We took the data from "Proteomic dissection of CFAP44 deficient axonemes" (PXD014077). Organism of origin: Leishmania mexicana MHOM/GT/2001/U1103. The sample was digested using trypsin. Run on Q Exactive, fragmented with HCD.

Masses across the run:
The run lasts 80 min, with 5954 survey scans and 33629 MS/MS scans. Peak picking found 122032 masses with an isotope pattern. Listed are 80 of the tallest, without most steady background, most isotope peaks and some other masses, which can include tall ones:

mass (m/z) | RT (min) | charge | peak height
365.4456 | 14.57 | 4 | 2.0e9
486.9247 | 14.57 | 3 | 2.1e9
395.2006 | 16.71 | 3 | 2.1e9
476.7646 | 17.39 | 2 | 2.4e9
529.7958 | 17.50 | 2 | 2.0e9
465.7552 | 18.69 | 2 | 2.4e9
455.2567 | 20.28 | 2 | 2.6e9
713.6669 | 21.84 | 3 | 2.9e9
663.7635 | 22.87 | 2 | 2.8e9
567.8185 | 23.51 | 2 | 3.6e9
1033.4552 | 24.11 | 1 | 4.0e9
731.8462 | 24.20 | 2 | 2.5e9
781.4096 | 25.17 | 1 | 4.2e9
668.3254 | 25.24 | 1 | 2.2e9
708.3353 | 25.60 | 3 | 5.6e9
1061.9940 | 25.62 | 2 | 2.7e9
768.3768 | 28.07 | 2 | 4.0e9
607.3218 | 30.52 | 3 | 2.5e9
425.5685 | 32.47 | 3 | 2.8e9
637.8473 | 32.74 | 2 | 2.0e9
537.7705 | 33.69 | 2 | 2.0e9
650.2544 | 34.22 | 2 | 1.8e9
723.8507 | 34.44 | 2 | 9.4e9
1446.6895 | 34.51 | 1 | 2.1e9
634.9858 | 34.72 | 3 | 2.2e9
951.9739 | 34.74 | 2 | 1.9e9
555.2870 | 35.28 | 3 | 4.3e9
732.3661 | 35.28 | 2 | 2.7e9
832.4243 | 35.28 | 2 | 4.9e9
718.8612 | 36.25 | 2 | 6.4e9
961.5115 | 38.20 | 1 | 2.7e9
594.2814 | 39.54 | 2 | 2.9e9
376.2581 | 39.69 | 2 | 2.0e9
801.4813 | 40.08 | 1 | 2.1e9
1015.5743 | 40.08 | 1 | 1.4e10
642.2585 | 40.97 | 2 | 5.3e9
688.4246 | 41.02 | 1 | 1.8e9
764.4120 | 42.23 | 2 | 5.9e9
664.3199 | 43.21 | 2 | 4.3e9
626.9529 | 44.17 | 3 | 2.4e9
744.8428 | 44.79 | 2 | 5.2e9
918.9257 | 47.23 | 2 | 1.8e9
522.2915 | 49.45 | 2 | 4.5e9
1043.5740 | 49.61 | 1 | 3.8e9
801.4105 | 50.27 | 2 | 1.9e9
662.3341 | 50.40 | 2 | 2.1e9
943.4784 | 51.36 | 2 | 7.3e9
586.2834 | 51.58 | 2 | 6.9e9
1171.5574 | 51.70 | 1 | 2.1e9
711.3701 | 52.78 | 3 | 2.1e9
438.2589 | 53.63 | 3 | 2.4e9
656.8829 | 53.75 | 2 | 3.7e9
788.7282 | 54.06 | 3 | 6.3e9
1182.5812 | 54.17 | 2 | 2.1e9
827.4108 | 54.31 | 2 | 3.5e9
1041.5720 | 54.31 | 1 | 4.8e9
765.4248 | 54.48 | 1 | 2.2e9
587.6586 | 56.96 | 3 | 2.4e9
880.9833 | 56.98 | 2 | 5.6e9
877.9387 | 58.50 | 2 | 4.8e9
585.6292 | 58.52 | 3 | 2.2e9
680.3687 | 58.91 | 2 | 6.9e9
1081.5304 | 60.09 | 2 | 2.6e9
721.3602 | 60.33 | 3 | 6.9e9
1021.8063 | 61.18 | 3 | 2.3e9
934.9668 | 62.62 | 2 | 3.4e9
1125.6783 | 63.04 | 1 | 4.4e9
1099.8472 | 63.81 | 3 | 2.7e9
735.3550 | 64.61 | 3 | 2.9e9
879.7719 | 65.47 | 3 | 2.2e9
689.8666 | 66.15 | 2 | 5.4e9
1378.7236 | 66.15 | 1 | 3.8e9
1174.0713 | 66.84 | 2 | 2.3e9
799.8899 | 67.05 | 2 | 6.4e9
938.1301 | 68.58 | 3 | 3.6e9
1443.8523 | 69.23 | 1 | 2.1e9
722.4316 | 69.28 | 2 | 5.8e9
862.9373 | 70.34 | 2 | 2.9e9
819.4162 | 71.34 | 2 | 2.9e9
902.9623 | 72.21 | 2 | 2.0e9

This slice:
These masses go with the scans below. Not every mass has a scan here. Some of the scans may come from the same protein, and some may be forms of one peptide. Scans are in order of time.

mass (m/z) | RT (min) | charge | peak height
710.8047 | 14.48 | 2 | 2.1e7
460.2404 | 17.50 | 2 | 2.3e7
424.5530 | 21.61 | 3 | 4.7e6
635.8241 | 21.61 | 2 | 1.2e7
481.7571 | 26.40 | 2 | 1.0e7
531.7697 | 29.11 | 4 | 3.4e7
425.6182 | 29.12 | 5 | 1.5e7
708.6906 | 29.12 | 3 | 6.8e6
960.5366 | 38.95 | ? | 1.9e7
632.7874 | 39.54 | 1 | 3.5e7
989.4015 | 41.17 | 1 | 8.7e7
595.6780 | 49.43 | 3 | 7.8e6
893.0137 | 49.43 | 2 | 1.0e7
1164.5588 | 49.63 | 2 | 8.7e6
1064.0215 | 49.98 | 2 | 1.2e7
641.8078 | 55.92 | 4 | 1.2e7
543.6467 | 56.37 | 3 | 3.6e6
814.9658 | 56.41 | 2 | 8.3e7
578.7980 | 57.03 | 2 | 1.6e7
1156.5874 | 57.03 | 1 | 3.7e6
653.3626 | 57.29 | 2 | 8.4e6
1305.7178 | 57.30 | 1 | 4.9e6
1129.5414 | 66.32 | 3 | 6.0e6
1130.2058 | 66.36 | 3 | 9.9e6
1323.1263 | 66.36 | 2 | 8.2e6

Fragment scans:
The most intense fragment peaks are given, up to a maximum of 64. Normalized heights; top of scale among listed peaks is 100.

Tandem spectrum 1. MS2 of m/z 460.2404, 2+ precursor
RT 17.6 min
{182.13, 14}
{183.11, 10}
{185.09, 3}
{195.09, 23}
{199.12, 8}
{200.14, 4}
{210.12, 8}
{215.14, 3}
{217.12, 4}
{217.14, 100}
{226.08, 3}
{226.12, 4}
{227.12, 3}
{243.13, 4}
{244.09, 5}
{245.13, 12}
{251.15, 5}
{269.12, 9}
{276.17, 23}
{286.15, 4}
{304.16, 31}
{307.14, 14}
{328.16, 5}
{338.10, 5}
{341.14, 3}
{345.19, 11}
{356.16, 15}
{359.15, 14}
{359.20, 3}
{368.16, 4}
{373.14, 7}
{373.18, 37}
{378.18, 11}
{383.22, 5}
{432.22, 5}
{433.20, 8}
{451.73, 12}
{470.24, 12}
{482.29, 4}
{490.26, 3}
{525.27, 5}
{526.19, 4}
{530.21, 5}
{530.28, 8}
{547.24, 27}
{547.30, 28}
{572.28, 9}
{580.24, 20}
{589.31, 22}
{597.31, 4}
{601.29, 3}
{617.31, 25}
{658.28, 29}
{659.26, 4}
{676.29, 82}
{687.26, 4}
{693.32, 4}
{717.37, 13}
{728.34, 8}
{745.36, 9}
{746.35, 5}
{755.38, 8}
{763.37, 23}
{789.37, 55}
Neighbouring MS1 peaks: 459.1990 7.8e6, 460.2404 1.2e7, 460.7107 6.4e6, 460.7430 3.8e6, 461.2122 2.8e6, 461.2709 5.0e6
Peak identities: 227.12 (b2-17), 286.15 (y2-17), 345.19 (a3), 356.16 (b3-17), 373.18 (b3), 451.73 (prec-17^2), 470.24 (b4), 530.28 (y4-17), 547.30 (y4), 589.31 (a5), 617.31 (b5), 717.37 (a6), 728.34 (b6-17), 745.36 (b6), 746.35 (y6-17), 763.37 (y6)
Best match: RSEPFQR - 0.99
From: LIM zinc-binding domain-containing protein (LMXM_32_2640, E9B4A4)
Likely co-fragmented peptide: SPSAGGPASADVAHR [z=3] - 185.09 (b2), 383.22 (y3), 482.29 (y4), 597.31 (y5), 755.38 (y7)

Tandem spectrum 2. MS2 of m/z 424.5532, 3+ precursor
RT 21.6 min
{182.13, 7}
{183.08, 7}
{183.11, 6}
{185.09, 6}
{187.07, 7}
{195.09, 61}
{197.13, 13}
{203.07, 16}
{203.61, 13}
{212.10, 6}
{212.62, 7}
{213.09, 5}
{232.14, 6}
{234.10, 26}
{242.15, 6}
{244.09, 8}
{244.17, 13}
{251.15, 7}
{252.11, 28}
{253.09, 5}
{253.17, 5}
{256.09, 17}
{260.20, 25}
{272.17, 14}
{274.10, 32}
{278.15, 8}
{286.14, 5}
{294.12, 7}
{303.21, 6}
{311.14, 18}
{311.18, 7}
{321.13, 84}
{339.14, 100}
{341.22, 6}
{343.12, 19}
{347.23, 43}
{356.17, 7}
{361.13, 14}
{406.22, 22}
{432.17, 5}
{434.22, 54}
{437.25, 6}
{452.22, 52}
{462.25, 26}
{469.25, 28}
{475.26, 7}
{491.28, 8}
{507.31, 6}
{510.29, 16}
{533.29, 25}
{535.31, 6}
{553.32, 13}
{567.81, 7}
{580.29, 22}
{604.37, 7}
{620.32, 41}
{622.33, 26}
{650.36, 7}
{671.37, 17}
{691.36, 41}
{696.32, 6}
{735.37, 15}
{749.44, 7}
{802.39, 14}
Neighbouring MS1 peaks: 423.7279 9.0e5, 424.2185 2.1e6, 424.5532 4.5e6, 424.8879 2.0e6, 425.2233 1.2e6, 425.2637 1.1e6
Peak identities: 187.07 (internal-AD), 195.09 (b2), 203.07 (internal-DS), 234.10 (b3-18), 242.15 (internal-IQ), 252.11 (b3), 256.09 (internal-SAD-18), 260.20 (y2), 274.10 (internal-SAD), 311.14 (a4), 321.13 (b4-18), 339.14 (b4), 347.23 (y3), 361.13 (internal-SADS), 434.22 (b5-18), 452.22 (b5), 462.25 (y4), 533.29 (y5), 580.29 (b6), 620.32 (y6), 691.36 (y7), 802.39 (y8-17)
Best match: HGGSIQASADSLK selected as M+1 - 0.99
From: Kinesin motor domain-containing protein (LMXM_36_5150, E9ATU9)

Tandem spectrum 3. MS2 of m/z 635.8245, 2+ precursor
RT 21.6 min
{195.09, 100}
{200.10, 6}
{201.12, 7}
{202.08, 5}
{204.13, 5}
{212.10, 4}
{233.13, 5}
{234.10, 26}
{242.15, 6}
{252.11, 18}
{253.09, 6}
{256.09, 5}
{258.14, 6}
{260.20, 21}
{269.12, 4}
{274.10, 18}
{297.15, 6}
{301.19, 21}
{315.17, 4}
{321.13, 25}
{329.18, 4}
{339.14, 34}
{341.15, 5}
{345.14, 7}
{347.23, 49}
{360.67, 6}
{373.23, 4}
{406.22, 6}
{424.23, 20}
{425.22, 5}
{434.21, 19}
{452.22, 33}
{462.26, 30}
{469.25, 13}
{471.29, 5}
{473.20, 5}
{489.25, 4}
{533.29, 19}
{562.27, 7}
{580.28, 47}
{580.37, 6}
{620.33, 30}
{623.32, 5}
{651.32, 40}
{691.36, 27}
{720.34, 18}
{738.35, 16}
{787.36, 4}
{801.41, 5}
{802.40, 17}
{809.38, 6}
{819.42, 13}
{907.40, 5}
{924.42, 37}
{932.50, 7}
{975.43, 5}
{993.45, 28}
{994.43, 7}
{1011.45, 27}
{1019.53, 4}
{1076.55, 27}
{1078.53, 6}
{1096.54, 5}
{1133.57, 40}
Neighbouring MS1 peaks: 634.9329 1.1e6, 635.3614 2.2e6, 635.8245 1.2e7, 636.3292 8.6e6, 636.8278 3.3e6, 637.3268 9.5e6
Peak identities: 195.09 (b2), 200.10 (internal-QA), 201.12 (internal-SI), 202.08 (internal-GGS), 234.10 (b3-18), 242.15 (internal-IQ), 252.11 (b3), 256.09 (internal-SAD-18), 258.14 (internal-GSI), 260.20 (y2), 274.10 (internal-SAD), 315.17 (internal-GGSI), 321.13 (b4-18), 329.18 (internal-SIQ), 339.14 (b4), 345.14 (internal-ASAD), 347.23 (y3), 360.67 (b8-18^2), 424.23 (a5), 434.21 (b5-18), 452.22 (b5), 462.26 (y4), 533.29 (y5), 562.27 (b6-18), 580.28 (b6), 620.33 (y6), 623.32 (a7), 651.32 (b7), 691.36 (y7), 720.34 (b8-18), 738.35 (b8), 801.41 (y8-18), 802.40 (y8-17), 809.38 (b9), 819.42 (y8), 907.40 (b10-17), 924.42 (b10), 932.50 (y9), 993.45 (b11-18), 994.43 (b11-17), 1011.45 (b11), 1019.53 (y10), 1076.55 (y11), 1133.57 (y12)
Best match: HGGSIQASADSLK - 0.99
From: Kinesin motor domain-containing protein (LMXM_36_5150, E9ATU9)

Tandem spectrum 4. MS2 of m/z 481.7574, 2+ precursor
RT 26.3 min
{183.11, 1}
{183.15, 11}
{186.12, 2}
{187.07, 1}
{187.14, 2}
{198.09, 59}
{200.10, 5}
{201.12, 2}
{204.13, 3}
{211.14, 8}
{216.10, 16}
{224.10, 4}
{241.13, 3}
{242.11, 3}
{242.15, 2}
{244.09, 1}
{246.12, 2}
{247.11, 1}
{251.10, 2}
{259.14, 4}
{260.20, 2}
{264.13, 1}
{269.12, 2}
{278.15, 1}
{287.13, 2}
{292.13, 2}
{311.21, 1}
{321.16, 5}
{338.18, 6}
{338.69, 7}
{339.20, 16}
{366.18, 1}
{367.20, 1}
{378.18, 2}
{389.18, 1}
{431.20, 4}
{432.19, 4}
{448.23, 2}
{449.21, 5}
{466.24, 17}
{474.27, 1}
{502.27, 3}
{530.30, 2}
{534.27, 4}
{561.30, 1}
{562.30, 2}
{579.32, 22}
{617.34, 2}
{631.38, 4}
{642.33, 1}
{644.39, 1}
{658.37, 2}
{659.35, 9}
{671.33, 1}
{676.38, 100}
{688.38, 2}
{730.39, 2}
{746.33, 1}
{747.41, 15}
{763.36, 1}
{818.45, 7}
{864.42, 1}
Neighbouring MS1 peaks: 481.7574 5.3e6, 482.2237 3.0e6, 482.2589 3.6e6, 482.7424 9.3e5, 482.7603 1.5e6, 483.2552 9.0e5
Peak identities: 183.15 (internal-PL-28), 198.09 (b3-18), 211.14 (internal-PL), 216.10 (b3), 242.15 (internal-LQ), 259.14 (a4), 264.13 (internal-QY-28), 269.12 (b4-18), 287.13 (b4), 292.13 (internal-QY), 321.16 (y2-17), 338.18 (y2), 338.69 (y5^2), 339.20 (internal-PLQ), 366.18 (b5-18), 448.23 (y3-18), 449.21 (y3-17), 466.24 (y3), 502.27 (internal-PLQY), 562.30 (y4-17), 579.32 (y4), 659.35 (y5-17), 676.38 (y5), 730.39 (y6-17), 747.41 (y6), 818.45 (y7)
Best match: GSAAPLQYR - 0.99
From: LIM zinc-binding domain-containing protein (LMXM_32_2640, E9B4A4)

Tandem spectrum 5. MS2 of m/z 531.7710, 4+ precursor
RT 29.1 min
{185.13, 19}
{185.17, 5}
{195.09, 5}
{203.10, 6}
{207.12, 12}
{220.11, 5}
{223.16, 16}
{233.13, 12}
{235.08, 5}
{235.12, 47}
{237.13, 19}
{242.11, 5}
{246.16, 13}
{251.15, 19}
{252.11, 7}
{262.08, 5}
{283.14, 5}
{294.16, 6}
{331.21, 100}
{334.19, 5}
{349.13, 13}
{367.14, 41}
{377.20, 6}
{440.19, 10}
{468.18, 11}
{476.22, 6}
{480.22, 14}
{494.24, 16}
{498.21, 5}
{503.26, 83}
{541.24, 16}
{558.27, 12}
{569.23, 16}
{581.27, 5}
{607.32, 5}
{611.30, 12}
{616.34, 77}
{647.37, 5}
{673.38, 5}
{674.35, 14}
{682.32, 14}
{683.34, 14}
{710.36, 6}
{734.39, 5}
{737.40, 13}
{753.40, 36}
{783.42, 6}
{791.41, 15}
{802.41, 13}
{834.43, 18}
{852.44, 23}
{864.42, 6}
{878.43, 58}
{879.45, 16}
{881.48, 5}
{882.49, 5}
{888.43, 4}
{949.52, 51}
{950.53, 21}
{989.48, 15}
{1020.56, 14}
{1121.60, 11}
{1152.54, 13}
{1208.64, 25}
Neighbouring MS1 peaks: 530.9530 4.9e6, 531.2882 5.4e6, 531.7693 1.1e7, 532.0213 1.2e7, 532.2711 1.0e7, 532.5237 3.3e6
Peak identities: 203.10 (b2), 207.12 (internal-PH-28), 223.16 (internal-HI-28), 235.12 (internal-PH), 251.15 (internal-HI), 252.11 (internal-NH), 331.21 (y3), 334.19 (internal-PVH), 367.14 (internal-DNH), 377.20 (y7^2), 468.18 (internal-TDNH), 480.22 (internal-DNHI), 494.24 (internal-PHSTA), 503.26 (y5), 541.24 (a5), 569.23 (b5), 616.34 (y6), 682.32 (b6), 753.40 (y7), 802.41 (b15-18^2), 888.43 (b17-18^2), 949.52 (y9), 1020.56 (y10), 1121.60 (y11), 1208.64 (y12)
Best match: TTDNHIPHSTAPVHLGDGVR - 0.99
From: LIM zinc-binding domain-containing protein (LMXM_32_2640, E9B4A4)
Likely co-fragmented peptide: VHM(+15.99)NLVVVGHVDAGK [z=3] - 237.13 (b2), 498.21 (b4), 611.30 (b5), 683.34 (y7), 710.36 (b6), 881.48 (y9)

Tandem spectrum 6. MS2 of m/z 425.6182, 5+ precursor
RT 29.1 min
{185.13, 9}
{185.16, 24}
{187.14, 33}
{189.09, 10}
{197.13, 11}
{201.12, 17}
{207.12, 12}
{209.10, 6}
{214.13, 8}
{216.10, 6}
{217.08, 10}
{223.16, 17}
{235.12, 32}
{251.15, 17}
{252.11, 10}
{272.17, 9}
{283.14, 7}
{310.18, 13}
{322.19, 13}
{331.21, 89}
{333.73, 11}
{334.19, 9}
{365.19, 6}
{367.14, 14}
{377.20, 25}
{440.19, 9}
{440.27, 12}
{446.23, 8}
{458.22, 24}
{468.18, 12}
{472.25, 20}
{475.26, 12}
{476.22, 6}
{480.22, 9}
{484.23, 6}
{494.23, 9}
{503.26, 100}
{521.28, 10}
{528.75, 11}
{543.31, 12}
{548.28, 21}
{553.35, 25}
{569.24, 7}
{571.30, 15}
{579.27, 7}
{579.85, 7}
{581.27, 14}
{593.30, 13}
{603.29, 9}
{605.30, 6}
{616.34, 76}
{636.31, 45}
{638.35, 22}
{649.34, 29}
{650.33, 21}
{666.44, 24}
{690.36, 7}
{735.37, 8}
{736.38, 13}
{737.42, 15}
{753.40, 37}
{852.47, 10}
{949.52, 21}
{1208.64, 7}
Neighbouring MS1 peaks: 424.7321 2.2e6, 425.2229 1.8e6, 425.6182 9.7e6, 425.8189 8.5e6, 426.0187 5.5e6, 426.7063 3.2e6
The same neutral mass as scan 5, at another charge and at about the same time. Shared peaks include that scan's y3, y5, y6, y7, y7^2, y9 and y12.
Peak identities: 331.21 (y3), 334.19 (internal-PVH), 365.19 (internal-NHI), 367.14 (internal-DNH), 377.20 (y7^2), 446.23 (y4), 468.18 (internal-TDNH), 475.26 (y9^2), 480.22 (internal-DNHI), 494.23 (internal-PHSTA), 503.26 (y5), 579.27 (b11-18^2), 616.34 (y6), 736.38 (y7-17), 753.40 (y7), 852.47 (y8), 949.52 (y9), 1208.64 (y12)
Best match: TTDNHIPHSTAPVHLGDGVR - 0.90
From: LIM zinc-binding domain-containing protein (LMXM_32_2640, E9B4A4)

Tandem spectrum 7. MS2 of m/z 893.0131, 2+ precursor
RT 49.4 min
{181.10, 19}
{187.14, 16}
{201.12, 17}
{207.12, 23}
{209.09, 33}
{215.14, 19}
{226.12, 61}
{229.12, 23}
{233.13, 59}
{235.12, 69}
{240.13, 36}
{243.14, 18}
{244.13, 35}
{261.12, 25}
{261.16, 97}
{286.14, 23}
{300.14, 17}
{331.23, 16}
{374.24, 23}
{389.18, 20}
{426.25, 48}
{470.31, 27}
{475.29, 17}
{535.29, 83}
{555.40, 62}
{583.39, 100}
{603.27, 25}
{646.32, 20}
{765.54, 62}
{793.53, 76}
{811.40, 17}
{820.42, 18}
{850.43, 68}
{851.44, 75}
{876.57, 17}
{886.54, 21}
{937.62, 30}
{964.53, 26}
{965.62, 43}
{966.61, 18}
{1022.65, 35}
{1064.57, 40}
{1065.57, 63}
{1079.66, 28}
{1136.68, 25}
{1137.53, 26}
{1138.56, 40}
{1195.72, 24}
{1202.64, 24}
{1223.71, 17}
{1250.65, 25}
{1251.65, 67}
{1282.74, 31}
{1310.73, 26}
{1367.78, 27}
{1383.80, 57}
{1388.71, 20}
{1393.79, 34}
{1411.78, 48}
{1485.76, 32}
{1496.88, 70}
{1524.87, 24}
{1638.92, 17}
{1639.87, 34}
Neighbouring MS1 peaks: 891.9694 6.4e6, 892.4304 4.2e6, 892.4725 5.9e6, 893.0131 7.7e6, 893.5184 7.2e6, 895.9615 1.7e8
Peak identities: 243.14 (y2-18), 244.13 (y2-17), 261.16 (y2), 374.24 (y3), 470.31 (b4), 475.29 (y4), 555.40 (a5), 583.39 (b5), 765.54 (a7), 793.53 (b7), 820.42 (y9), 876.57 (b8-18), 937.62 (a9), 965.62 (b9), 1022.65 (b10), 1079.66 (b11), 1136.68 (b12), 1195.72 (a13), 1202.64 (y13), 1223.71 (b13), 1282.74 (a14), 1310.73 (b14), 1383.80 (a15), 1393.79 (b15-18), 1411.78 (b15), 1496.88 (a16), 1524.87 (b16), 1638.92 (b17)
Best match: RILSLPITAGGGSSTLNK - 0.99
From: LIM zinc-binding domain-containing protein (LMXM_32_2640, E9B4A4)

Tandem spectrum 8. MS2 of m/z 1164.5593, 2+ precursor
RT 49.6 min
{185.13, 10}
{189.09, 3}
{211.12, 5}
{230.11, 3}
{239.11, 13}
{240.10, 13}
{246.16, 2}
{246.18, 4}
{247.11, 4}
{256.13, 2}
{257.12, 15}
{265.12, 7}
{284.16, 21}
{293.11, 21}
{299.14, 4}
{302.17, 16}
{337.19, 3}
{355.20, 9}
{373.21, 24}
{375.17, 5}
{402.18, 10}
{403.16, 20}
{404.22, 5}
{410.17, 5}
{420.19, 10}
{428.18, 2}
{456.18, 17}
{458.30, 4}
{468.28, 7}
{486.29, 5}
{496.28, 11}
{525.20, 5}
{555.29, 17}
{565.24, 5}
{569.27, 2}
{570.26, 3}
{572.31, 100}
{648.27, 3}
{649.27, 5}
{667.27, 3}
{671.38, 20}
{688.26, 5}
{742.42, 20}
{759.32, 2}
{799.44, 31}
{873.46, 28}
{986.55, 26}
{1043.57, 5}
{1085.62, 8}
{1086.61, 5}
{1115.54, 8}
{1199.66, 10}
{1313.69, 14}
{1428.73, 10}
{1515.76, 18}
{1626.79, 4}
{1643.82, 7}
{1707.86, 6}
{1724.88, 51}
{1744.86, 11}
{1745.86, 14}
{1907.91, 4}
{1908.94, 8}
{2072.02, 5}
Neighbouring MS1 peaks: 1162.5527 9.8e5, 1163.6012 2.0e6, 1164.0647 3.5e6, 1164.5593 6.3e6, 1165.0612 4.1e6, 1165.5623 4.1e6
Peak identities: 230.11 (internal-TQ), 239.11 (b2-18), 240.10 (b2-17), 246.16 (y2), 247.11 (internal-YT-18), 256.13 (internal-PAS), 257.12 (b2), 265.12 (internal-YT), 355.20 (internal-VPAS), 402.18 (b3-18), 403.16 (b3-17), 404.22 (y4), 410.17 (internal-YYT-18), 420.19 (b3), 428.18 (internal-YYT), 555.29 (y6-17), 565.24 (b4-18), 572.31 (y6), 667.27 (b5-17), 671.38 (y7), 742.42 (y8), 873.46 (y9), 986.55 (y10), 1085.62 (y11), 1199.66 (y12), 1313.69 (y13), 1428.73 (y14), 1515.76 (y15), 1626.79 (y16-17), 1643.82 (y16), 1744.86 (y17), 1745.86 (y17 13C), 1907.91 (y18)
Best match: QQYYTQSDNNVIMAVPASAAR selected as M+1 - 0.99
From: LIM zinc-binding domain-containing protein (LMXM_32_2640, E9B4A4)

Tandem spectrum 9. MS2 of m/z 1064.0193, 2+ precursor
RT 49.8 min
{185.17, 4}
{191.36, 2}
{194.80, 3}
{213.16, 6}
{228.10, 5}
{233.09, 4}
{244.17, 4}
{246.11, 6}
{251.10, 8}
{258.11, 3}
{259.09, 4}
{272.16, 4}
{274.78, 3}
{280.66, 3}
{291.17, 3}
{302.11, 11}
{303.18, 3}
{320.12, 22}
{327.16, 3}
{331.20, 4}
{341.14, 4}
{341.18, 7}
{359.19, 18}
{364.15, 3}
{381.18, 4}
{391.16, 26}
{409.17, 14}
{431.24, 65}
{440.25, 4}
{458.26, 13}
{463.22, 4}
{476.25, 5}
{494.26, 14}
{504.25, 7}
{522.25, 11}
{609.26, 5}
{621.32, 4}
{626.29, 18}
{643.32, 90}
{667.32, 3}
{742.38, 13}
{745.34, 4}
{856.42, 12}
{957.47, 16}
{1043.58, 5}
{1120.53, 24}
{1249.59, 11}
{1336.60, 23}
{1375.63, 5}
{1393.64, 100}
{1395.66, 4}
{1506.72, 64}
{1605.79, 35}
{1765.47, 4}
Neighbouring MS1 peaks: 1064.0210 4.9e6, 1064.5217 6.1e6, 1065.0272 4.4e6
Peak identities: 185.17 (internal-IV-28), 213.16 (internal-IV), 228.10 (internal-SSA-18), 233.09 (b2-18), 246.11 (internal-SSA), 251.10 (b2), 272.16 (internal-SAI), 303.18 (y2), 320.12 (b3-18), 341.14 (internal-PDQ), 359.19 (internal-SSAI), 381.18 (a4), 391.16 (b4-18), 409.17 (b4), 431.24 (y3), 494.26 (a5), 504.25 (b5-18), 522.25 (b5), 621.32 (b6), 626.29 (y5-17), 643.32 (y5), 742.38 (y6), 745.34 (y13-17^2), 856.42 (y7), 957.47 (y8), 1120.53 (y9), 1249.59 (y10), 1336.60 (y11), 1375.63 (y12-18), 1393.64 (y12), 1506.72 (y13), 1605.79 (y14)
Best match: YSSAIVLGSEYTNVPDQQR - 0.99
From: LIM zinc-binding domain-containing protein (LMXM_32_2640, E9B4A4)

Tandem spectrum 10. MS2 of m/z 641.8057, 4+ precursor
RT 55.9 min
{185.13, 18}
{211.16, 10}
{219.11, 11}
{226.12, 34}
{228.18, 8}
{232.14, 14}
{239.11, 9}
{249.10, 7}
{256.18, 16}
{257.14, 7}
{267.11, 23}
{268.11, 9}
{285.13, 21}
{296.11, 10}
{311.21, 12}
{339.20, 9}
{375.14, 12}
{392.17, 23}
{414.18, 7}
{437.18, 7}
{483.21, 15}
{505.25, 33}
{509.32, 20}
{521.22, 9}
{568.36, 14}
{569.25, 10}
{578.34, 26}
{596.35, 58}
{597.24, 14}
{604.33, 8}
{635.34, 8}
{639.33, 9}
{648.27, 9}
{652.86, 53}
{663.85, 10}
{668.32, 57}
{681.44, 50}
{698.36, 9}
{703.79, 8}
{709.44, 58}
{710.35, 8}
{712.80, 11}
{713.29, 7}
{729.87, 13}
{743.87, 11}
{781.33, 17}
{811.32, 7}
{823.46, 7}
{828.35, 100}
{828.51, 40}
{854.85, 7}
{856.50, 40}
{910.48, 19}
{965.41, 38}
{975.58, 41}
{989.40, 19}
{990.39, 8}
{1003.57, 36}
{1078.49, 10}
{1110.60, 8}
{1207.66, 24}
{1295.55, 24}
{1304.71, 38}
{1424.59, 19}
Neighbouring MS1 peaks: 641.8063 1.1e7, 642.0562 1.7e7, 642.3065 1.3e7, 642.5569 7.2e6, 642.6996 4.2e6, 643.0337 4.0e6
Peak identities: 228.18 (a2), 232.14 (y2), 239.11 (internal-HE-28), 249.10 (internal-HE-18), 256.18 (b2), 257.14 (internal-FH-28), 267.11 (internal-HE), 285.13 (internal-FH), 375.14 (y3-17), 392.17 (y3), 414.18 (internal-FHE), 437.18 (internal-C(+57.02)YL), 483.21 (y7^2), 505.25 (y4), 509.32 (b5), 521.22 (y12^3), 568.36 (a6), 578.34 (b6-18), 596.35 (b6), 635.34 (b11^2), 648.27 (y10^2), 663.85 (b12^2), 668.32 (y5), 681.44 (a7), 703.79 (y11-18^2), 709.44 (b7), 712.80 (y11^2), 743.87 (b13^2), 781.33 (y12^2), 811.32 (y6-17), 828.35 (y6), 828.51 (a8), 854.85 (y13^2), 856.50 (b8), 965.41 (y7), 975.58 (a9), 1003.57 (b9), 1078.49 (y8), 1295.55 (y10), 1424.59 (y11)
Best match: RVPVGSLFFHEGC(+57.02)LHC(+57.02)YLC(+57.02)GR - 0.99
From: LIM zinc-binding domain-containing protein (LMXM_32_2640, E9B4A4)

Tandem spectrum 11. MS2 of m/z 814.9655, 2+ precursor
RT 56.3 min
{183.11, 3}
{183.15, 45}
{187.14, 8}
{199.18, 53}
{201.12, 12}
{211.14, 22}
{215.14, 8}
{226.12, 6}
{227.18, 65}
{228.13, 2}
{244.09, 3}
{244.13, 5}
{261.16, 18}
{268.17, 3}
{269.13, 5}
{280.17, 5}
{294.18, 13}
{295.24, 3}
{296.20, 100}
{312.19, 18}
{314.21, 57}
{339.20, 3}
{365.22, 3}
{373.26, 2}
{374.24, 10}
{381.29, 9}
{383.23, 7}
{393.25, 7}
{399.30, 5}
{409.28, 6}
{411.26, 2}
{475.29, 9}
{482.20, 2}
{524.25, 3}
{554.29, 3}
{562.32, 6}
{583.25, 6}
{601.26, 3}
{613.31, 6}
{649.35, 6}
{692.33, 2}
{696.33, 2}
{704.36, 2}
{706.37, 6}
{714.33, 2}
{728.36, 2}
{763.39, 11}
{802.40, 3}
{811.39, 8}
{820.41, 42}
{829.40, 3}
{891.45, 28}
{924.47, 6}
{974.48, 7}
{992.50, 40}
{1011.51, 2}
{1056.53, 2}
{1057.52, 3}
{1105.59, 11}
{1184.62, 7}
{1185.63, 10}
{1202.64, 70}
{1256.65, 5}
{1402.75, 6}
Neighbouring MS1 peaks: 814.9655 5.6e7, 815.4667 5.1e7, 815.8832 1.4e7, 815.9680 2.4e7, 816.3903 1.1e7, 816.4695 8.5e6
Relative to scan 7, the neutral mass is about 156.10 Da lighter. Shared peaks include scan 7's y2, y3, y4, y9 and y13. Shifted by that mass: scan 7's b4 to 314.21 (b3 here).
Peak identities: 183.11 (internal-LS-18), 183.15 (internal-LP-28), 187.14 (internal-IT-28), 199.18 (a2), 201.12 (internal-LS), 211.14 (internal-LP), 215.14 (internal-IT), 227.18 (b2), 228.13 (internal-LN), 244.13 (y2-17), 261.16 (y2), 294.18 (internal-PIT-18), 296.20 (b3-18), 312.19 (internal-PIT), 314.21 (b3), 374.24 (y3), 383.23 (internal-PITA), 409.28 (b4-18), 411.26 (internal-LSLP), 475.29 (y4), 562.32 (y5), 649.35 (y6), 706.37 (y7), 763.39 (y8), 802.40 (y9-18), 820.41 (y9), 891.45 (y10), 992.50 (y11), 1105.59 (y12), 1184.62 (y13-18), 1185.63 (y13-18 13C), 1202.64 (y13), 1402.75 (y15)
Best match: ILSLPITAGGGSSTLNK - 0.99
From: LIM zinc-binding domain-containing protein (LMXM_32_2640, E9B4A4)

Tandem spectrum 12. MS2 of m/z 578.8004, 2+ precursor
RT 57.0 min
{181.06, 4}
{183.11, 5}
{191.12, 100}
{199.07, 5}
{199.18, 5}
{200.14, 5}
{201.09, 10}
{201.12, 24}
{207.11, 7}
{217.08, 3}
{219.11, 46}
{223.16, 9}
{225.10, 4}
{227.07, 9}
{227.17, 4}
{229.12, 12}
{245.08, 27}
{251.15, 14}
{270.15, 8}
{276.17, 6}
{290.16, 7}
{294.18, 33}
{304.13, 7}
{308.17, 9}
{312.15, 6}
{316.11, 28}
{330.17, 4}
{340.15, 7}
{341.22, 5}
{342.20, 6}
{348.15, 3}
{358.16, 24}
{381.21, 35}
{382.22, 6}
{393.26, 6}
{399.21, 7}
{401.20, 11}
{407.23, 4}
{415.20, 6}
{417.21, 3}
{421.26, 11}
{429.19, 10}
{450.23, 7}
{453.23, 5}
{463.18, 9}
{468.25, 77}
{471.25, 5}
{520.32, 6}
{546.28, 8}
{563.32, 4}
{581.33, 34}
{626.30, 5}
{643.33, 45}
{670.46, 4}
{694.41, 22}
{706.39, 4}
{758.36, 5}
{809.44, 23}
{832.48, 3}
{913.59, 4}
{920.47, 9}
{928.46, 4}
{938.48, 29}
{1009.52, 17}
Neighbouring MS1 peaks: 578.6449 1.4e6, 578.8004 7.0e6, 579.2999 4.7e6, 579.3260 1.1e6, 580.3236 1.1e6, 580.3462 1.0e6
Peak identities: 183.11 (internal-IS-18), 191.12 (a2), 199.18 (internal-II-28), 201.09 (internal-AE), 201.12 (internal-IS), 217.08 (internal-ED-28), 219.11 (b2), 227.07 (internal-ED-18), 227.17 (internal-II), 229.12 (internal-DI), 245.08 (internal-ED), 276.17 (y2-18), 294.18 (y2), 316.11 (internal-AED), 340.15 (internal-EDI-18), 342.20 (internal-DII), 348.15 (b3), 358.16 (internal-EDI), 381.21 (y3), 450.23 (y4-18), 463.18 (b4), 468.25 (y4), 471.25 (internal-EDII), 563.32 (y5-18), 581.33 (y5), 694.41 (y6), 809.44 (y7), 920.47 (y8-18), 938.48 (y8), 1009.52 (y9)
Best match: FAEDIISSFK - 0.99
From: Kinesin motor domain-containing protein (LMXM_36_5150, E9ATU9)

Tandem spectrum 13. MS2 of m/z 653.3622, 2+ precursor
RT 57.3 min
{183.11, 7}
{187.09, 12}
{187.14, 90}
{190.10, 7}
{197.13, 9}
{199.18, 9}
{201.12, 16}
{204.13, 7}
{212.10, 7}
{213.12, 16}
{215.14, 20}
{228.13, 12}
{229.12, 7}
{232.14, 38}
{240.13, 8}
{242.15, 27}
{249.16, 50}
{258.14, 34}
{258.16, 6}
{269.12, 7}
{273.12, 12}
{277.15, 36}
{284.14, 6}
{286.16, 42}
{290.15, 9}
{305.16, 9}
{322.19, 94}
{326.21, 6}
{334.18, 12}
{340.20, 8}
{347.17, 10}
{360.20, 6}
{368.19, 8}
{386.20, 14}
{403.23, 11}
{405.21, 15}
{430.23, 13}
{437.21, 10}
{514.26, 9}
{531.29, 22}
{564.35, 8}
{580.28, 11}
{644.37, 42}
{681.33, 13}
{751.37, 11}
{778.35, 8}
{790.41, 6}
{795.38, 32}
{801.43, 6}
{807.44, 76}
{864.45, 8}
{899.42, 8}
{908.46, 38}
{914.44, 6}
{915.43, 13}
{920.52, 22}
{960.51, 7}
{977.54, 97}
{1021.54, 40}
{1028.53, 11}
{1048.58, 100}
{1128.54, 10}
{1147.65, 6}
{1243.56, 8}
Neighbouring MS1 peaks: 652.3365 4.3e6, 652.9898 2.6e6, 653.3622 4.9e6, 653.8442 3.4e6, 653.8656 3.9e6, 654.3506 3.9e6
Peak identities: 228.13 (internal-GVA), 240.13 (b3-18), 242.15 (internal-AGL), 258.14 (b3), 273.12 (y2-17), 290.15 (y2), 334.18 (internal-GLY), 368.19 (b5-18), 386.20 (b5), 403.23 (y3), 405.21 (internal-YLQ), 514.26 (y4-17), 531.29 (y4), 644.37 (y5), 790.41 (y6-17), 807.44 (y6), 920.52 (y7), 960.51 (y8-17), 977.54 (y8), 1048.58 (y9), 1147.65 (y10)
Best match: TGVAGLYLQLDR - 0.99
From: LIM zinc-binding domain-containing protein (LMXM_32_2640, E9B4A4)

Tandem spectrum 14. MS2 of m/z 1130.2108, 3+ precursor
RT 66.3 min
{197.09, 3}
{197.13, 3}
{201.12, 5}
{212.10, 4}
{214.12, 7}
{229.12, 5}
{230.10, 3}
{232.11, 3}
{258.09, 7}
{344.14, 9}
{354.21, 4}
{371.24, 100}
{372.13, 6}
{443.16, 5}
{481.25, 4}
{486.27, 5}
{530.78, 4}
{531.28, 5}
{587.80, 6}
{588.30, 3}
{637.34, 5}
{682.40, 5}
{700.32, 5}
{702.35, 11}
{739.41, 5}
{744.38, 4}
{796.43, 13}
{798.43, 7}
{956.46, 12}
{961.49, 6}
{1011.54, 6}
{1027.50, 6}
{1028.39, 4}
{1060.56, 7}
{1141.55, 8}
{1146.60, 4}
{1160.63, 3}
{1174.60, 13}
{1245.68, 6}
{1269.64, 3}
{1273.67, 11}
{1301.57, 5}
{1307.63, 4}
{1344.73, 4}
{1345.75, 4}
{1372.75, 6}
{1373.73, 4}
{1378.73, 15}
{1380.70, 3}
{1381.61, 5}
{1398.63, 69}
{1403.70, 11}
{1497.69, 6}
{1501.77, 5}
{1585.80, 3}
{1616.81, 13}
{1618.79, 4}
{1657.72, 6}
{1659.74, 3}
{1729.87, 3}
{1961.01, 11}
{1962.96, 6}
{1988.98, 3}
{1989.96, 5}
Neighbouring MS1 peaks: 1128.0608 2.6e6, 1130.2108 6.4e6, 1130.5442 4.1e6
Peak identities: 197.09 (b2-17), 197.13 (internal-VP), 201.12 (internal-VE-28), 212.10 (internal-NP), 214.12 (b2), 229.12 (internal-VE), 230.10 (internal-PC(+57.02)-28), 258.09 (internal-PC(+57.02)), 344.14 (internal-VED), 354.21 (y3-17), 371.24 (y3), 372.13 (internal-PC(+57.02)N), 486.27 (y4), 587.80 (b10^2), 637.34 (b11^2), 739.41 (y7), 744.38 (b6), 796.43 (y8), 956.46 (y9), 1011.54 (b9), 1027.50 (y10), 1141.55 (y11), 1146.60 (a10), 1174.60 (b10), 1245.68 (a11), 1273.67 (b11), 1301.57 (y12), 1372.75 (b12), 1381.61 (y13-17), 1398.63 (y13), 1497.69 (y14), 1501.77 (b13), 1616.81 (b14), 1657.72 (y15), 1961.01 (a17), 1988.98 (b17)
Best match: VNPNYRGPLYVVEDLC(+57.02)VPC(+57.02)NAC(+57.02)GGPVDPVR selected as M+2 - 0.99
From: LIM zinc-binding domain-containing protein (LMXM_32_2640, E9B4A4)

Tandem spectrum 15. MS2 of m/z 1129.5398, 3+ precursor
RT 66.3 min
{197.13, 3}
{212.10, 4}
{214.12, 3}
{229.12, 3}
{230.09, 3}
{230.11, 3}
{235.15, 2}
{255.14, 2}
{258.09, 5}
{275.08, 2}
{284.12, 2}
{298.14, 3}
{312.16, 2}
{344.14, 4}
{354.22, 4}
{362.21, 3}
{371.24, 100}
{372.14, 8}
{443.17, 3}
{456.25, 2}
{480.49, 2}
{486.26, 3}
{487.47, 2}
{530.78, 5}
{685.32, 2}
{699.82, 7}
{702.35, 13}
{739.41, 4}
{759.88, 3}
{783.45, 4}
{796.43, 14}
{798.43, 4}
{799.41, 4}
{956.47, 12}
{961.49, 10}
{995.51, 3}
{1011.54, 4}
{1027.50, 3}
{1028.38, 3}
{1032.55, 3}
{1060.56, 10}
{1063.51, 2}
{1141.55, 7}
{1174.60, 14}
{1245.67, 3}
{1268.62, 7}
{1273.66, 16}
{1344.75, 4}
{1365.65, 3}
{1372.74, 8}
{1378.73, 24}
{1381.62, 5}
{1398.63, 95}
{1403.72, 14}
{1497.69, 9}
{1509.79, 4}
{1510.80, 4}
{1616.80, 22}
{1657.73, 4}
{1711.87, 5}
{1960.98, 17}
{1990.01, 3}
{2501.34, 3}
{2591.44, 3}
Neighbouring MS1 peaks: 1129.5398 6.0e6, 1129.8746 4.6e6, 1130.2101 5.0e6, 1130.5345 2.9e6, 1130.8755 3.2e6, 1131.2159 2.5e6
Peak identities: 197.13 (internal-VP), 212.10 (internal-NP), 214.12 (b2), 229.12 (internal-VE), 230.09 (internal-PC(+57.02)-28), 258.09 (internal-PC(+57.02)), 275.08 (internal-C(+57.02)N), 312.16 (internal-PVD), 344.14 (internal-VED), 354.22 (y3-17), 371.24 (y3), 372.14 (internal-PC(+57.02)N), 486.26 (y4), 699.82 (y13^2), 739.41 (y7), 796.43 (y8), 956.47 (y9), 1011.54 (b9), 1027.50 (y10), 1141.55 (y11), 1174.60 (b10), 1245.67 (a11), 1273.66 (b11), 1344.75 (a12), 1372.74 (b12), 1381.62 (y13-17), 1398.63 (y13), 1497.69 (y14), 1616.80 (b14), 1657.73 (y15), 1711.87 (b15-18)
Best match: VNPNYRGPLYVVEDLC(+57.02)VPC(+57.02)NAC(+57.02)GGPVDPVR - 0.99
From: LIM zinc-binding domain-containing protein (LMXM_32_2640, E9B4A4)

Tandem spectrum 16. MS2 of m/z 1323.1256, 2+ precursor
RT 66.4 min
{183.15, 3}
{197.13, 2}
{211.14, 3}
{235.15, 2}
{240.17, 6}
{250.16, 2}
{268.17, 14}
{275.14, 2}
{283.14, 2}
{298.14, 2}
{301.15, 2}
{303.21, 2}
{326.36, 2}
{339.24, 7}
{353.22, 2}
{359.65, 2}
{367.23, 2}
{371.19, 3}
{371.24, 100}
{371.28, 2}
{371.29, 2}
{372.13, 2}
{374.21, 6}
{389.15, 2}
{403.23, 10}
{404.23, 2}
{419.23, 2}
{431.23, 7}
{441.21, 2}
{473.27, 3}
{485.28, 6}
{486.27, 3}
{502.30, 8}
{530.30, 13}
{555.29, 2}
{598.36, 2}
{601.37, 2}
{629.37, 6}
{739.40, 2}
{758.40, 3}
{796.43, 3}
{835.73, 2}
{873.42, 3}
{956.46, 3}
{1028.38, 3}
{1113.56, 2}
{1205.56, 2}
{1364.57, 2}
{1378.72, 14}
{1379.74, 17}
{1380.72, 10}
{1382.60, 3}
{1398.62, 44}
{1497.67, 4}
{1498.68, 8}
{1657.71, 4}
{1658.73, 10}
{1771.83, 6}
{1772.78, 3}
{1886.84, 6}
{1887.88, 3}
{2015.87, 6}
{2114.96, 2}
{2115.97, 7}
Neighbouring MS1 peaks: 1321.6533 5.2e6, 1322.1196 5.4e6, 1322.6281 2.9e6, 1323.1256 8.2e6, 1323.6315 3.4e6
Peak identities: 183.15 (internal-PL-28), 197.13 (internal-VP), 211.14 (internal-PL), 240.17 (a3), 250.16 (b3-18), 268.17 (b3), 371.24 (y3), 372.13 (internal-PC(+57.02)N), 374.21 (internal-PLY), 389.15 (internal-DLC(+57.02)), 403.23 (a4), 431.23 (b4), 473.27 (internal-PLYV), 486.27 (y4), 502.30 (a5), 530.30 (b5), 601.37 (a6), 629.37 (b6), 739.40 (y7), 758.40 (b7), 796.43 (y8), 873.42 (b8), 956.46 (y9), 1398.62 (y13), 1497.67 (y14), 1498.68 (y14 13C), 1657.71 (y15), 1658.73 (y15 13C), 1886.84 (b17-18)
Best match: GPLYVVEDLC(+57.02)VPC(+57.02)NAC(+57.02)GGPVDPVR selected as M+2 - 0.98
From: LIM zinc-binding domain-containing protein (LMXM_32_2640, E9B4A4)

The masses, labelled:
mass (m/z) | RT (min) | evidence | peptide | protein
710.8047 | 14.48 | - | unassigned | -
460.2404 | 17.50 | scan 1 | RSEPFQR | LIM zinc-binding domain-containing protein (E9B4A4)
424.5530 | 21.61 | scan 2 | HGGSIQASADSLK selected as M+1 | Kinesin motor domain-containing protein (E9ATU9)
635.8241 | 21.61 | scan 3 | HGGSIQASADSLK | Kinesin motor domain-containing protein (E9ATU9)
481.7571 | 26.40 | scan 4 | GSAAPLQYR | LIM zinc-binding domain-containing protein (E9B4A4)
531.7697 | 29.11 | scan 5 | TTDNHIPHSTAPVHLGDGVR | LIM zinc-binding domain-containing protein (E9B4A4)
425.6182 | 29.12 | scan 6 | TTDNHIPHSTAPVHLGDGVR | LIM zinc-binding domain-containing protein (E9B4A4)
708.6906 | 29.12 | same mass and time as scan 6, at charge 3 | TTDNHIPHSTAPVHLGDGVR | LIM zinc-binding domain-containing protein (E9B4A4)
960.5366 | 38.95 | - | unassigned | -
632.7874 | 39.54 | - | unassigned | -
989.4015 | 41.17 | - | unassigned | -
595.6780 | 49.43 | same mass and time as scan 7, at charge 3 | RILSLPITAGGGSSTLNK | LIM zinc-binding domain-containing protein (E9B4A4)
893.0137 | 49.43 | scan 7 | RILSLPITAGGGSSTLNK | LIM zinc-binding domain-containing protein (E9B4A4)
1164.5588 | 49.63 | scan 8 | QQYYTQSDNNVIMAVPASAAR selected as M+1 | LIM zinc-binding domain-containing protein (E9B4A4)
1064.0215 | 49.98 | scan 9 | YSSAIVLGSEYTNVPDQQR | LIM zinc-binding domain-containing protein (E9B4A4)
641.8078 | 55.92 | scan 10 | RVPVGSLFFHEGC(+57.02)LHC(+57.02)YLC(+57.02)GR | LIM zinc-binding domain-containing protein (E9B4A4)
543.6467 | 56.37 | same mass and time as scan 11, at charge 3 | ILSLPITAGGGSSTLNK | LIM zinc-binding domain-containing protein (E9B4A4)
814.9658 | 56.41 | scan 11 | ILSLPITAGGGSSTLNK | LIM zinc-binding domain-containing protein (E9B4A4)
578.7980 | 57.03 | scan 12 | FAEDIISSFK | Kinesin motor domain-containing protein (E9ATU9)
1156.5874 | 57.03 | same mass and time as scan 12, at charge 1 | FAEDIISSFK | Kinesin motor domain-containing protein (E9ATU9)
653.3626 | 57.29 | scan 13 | TGVAGLYLQLDR | LIM zinc-binding domain-containing protein (E9B4A4)
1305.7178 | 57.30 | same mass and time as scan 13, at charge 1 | TGVAGLYLQLDR | LIM zinc-binding domain-containing protein (E9B4A4)
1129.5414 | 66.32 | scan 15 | VNPNYRGPLYVVEDLC(+57.02)VPC(+57.02)NAC(+57.02)GGPVDPVR | LIM zinc-binding domain-containing protein (E9B4A4)
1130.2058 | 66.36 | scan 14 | VNPNYRGPLYVVEDLC(+57.02)VPC(+57.02)NAC(+57.02)GGPVDPVR selected as M+2 | LIM zinc-binding domain-containing protein (E9B4A4)
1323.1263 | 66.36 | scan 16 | GPLYVVEDLC(+57.02)VPC(+57.02)NAC(+57.02)GGPVDPVR selected as M+2 | LIM zinc-binding domain-containing protein (E9B4A4)

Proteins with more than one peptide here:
- Scans 1, 4, 5, 6, 7, 8, 9, 10, 11, 13, 14, 15 and 16: 11 peptides of LIM zinc-binding domain-containing protein (LMXM_32_2640, E9B4A4). These scans cover residues 116-154, 175-181, 218-268, 270-281, 334-351, 384-404 and 414-422 of its 429 residues.
- Scans 2, 3 and 12: 2 peptides of Kinesin motor domain-containing protein (LMXM_36_5150, E9ATU9). These scans cover residues 144-153 and 185-197 of its 625 residues.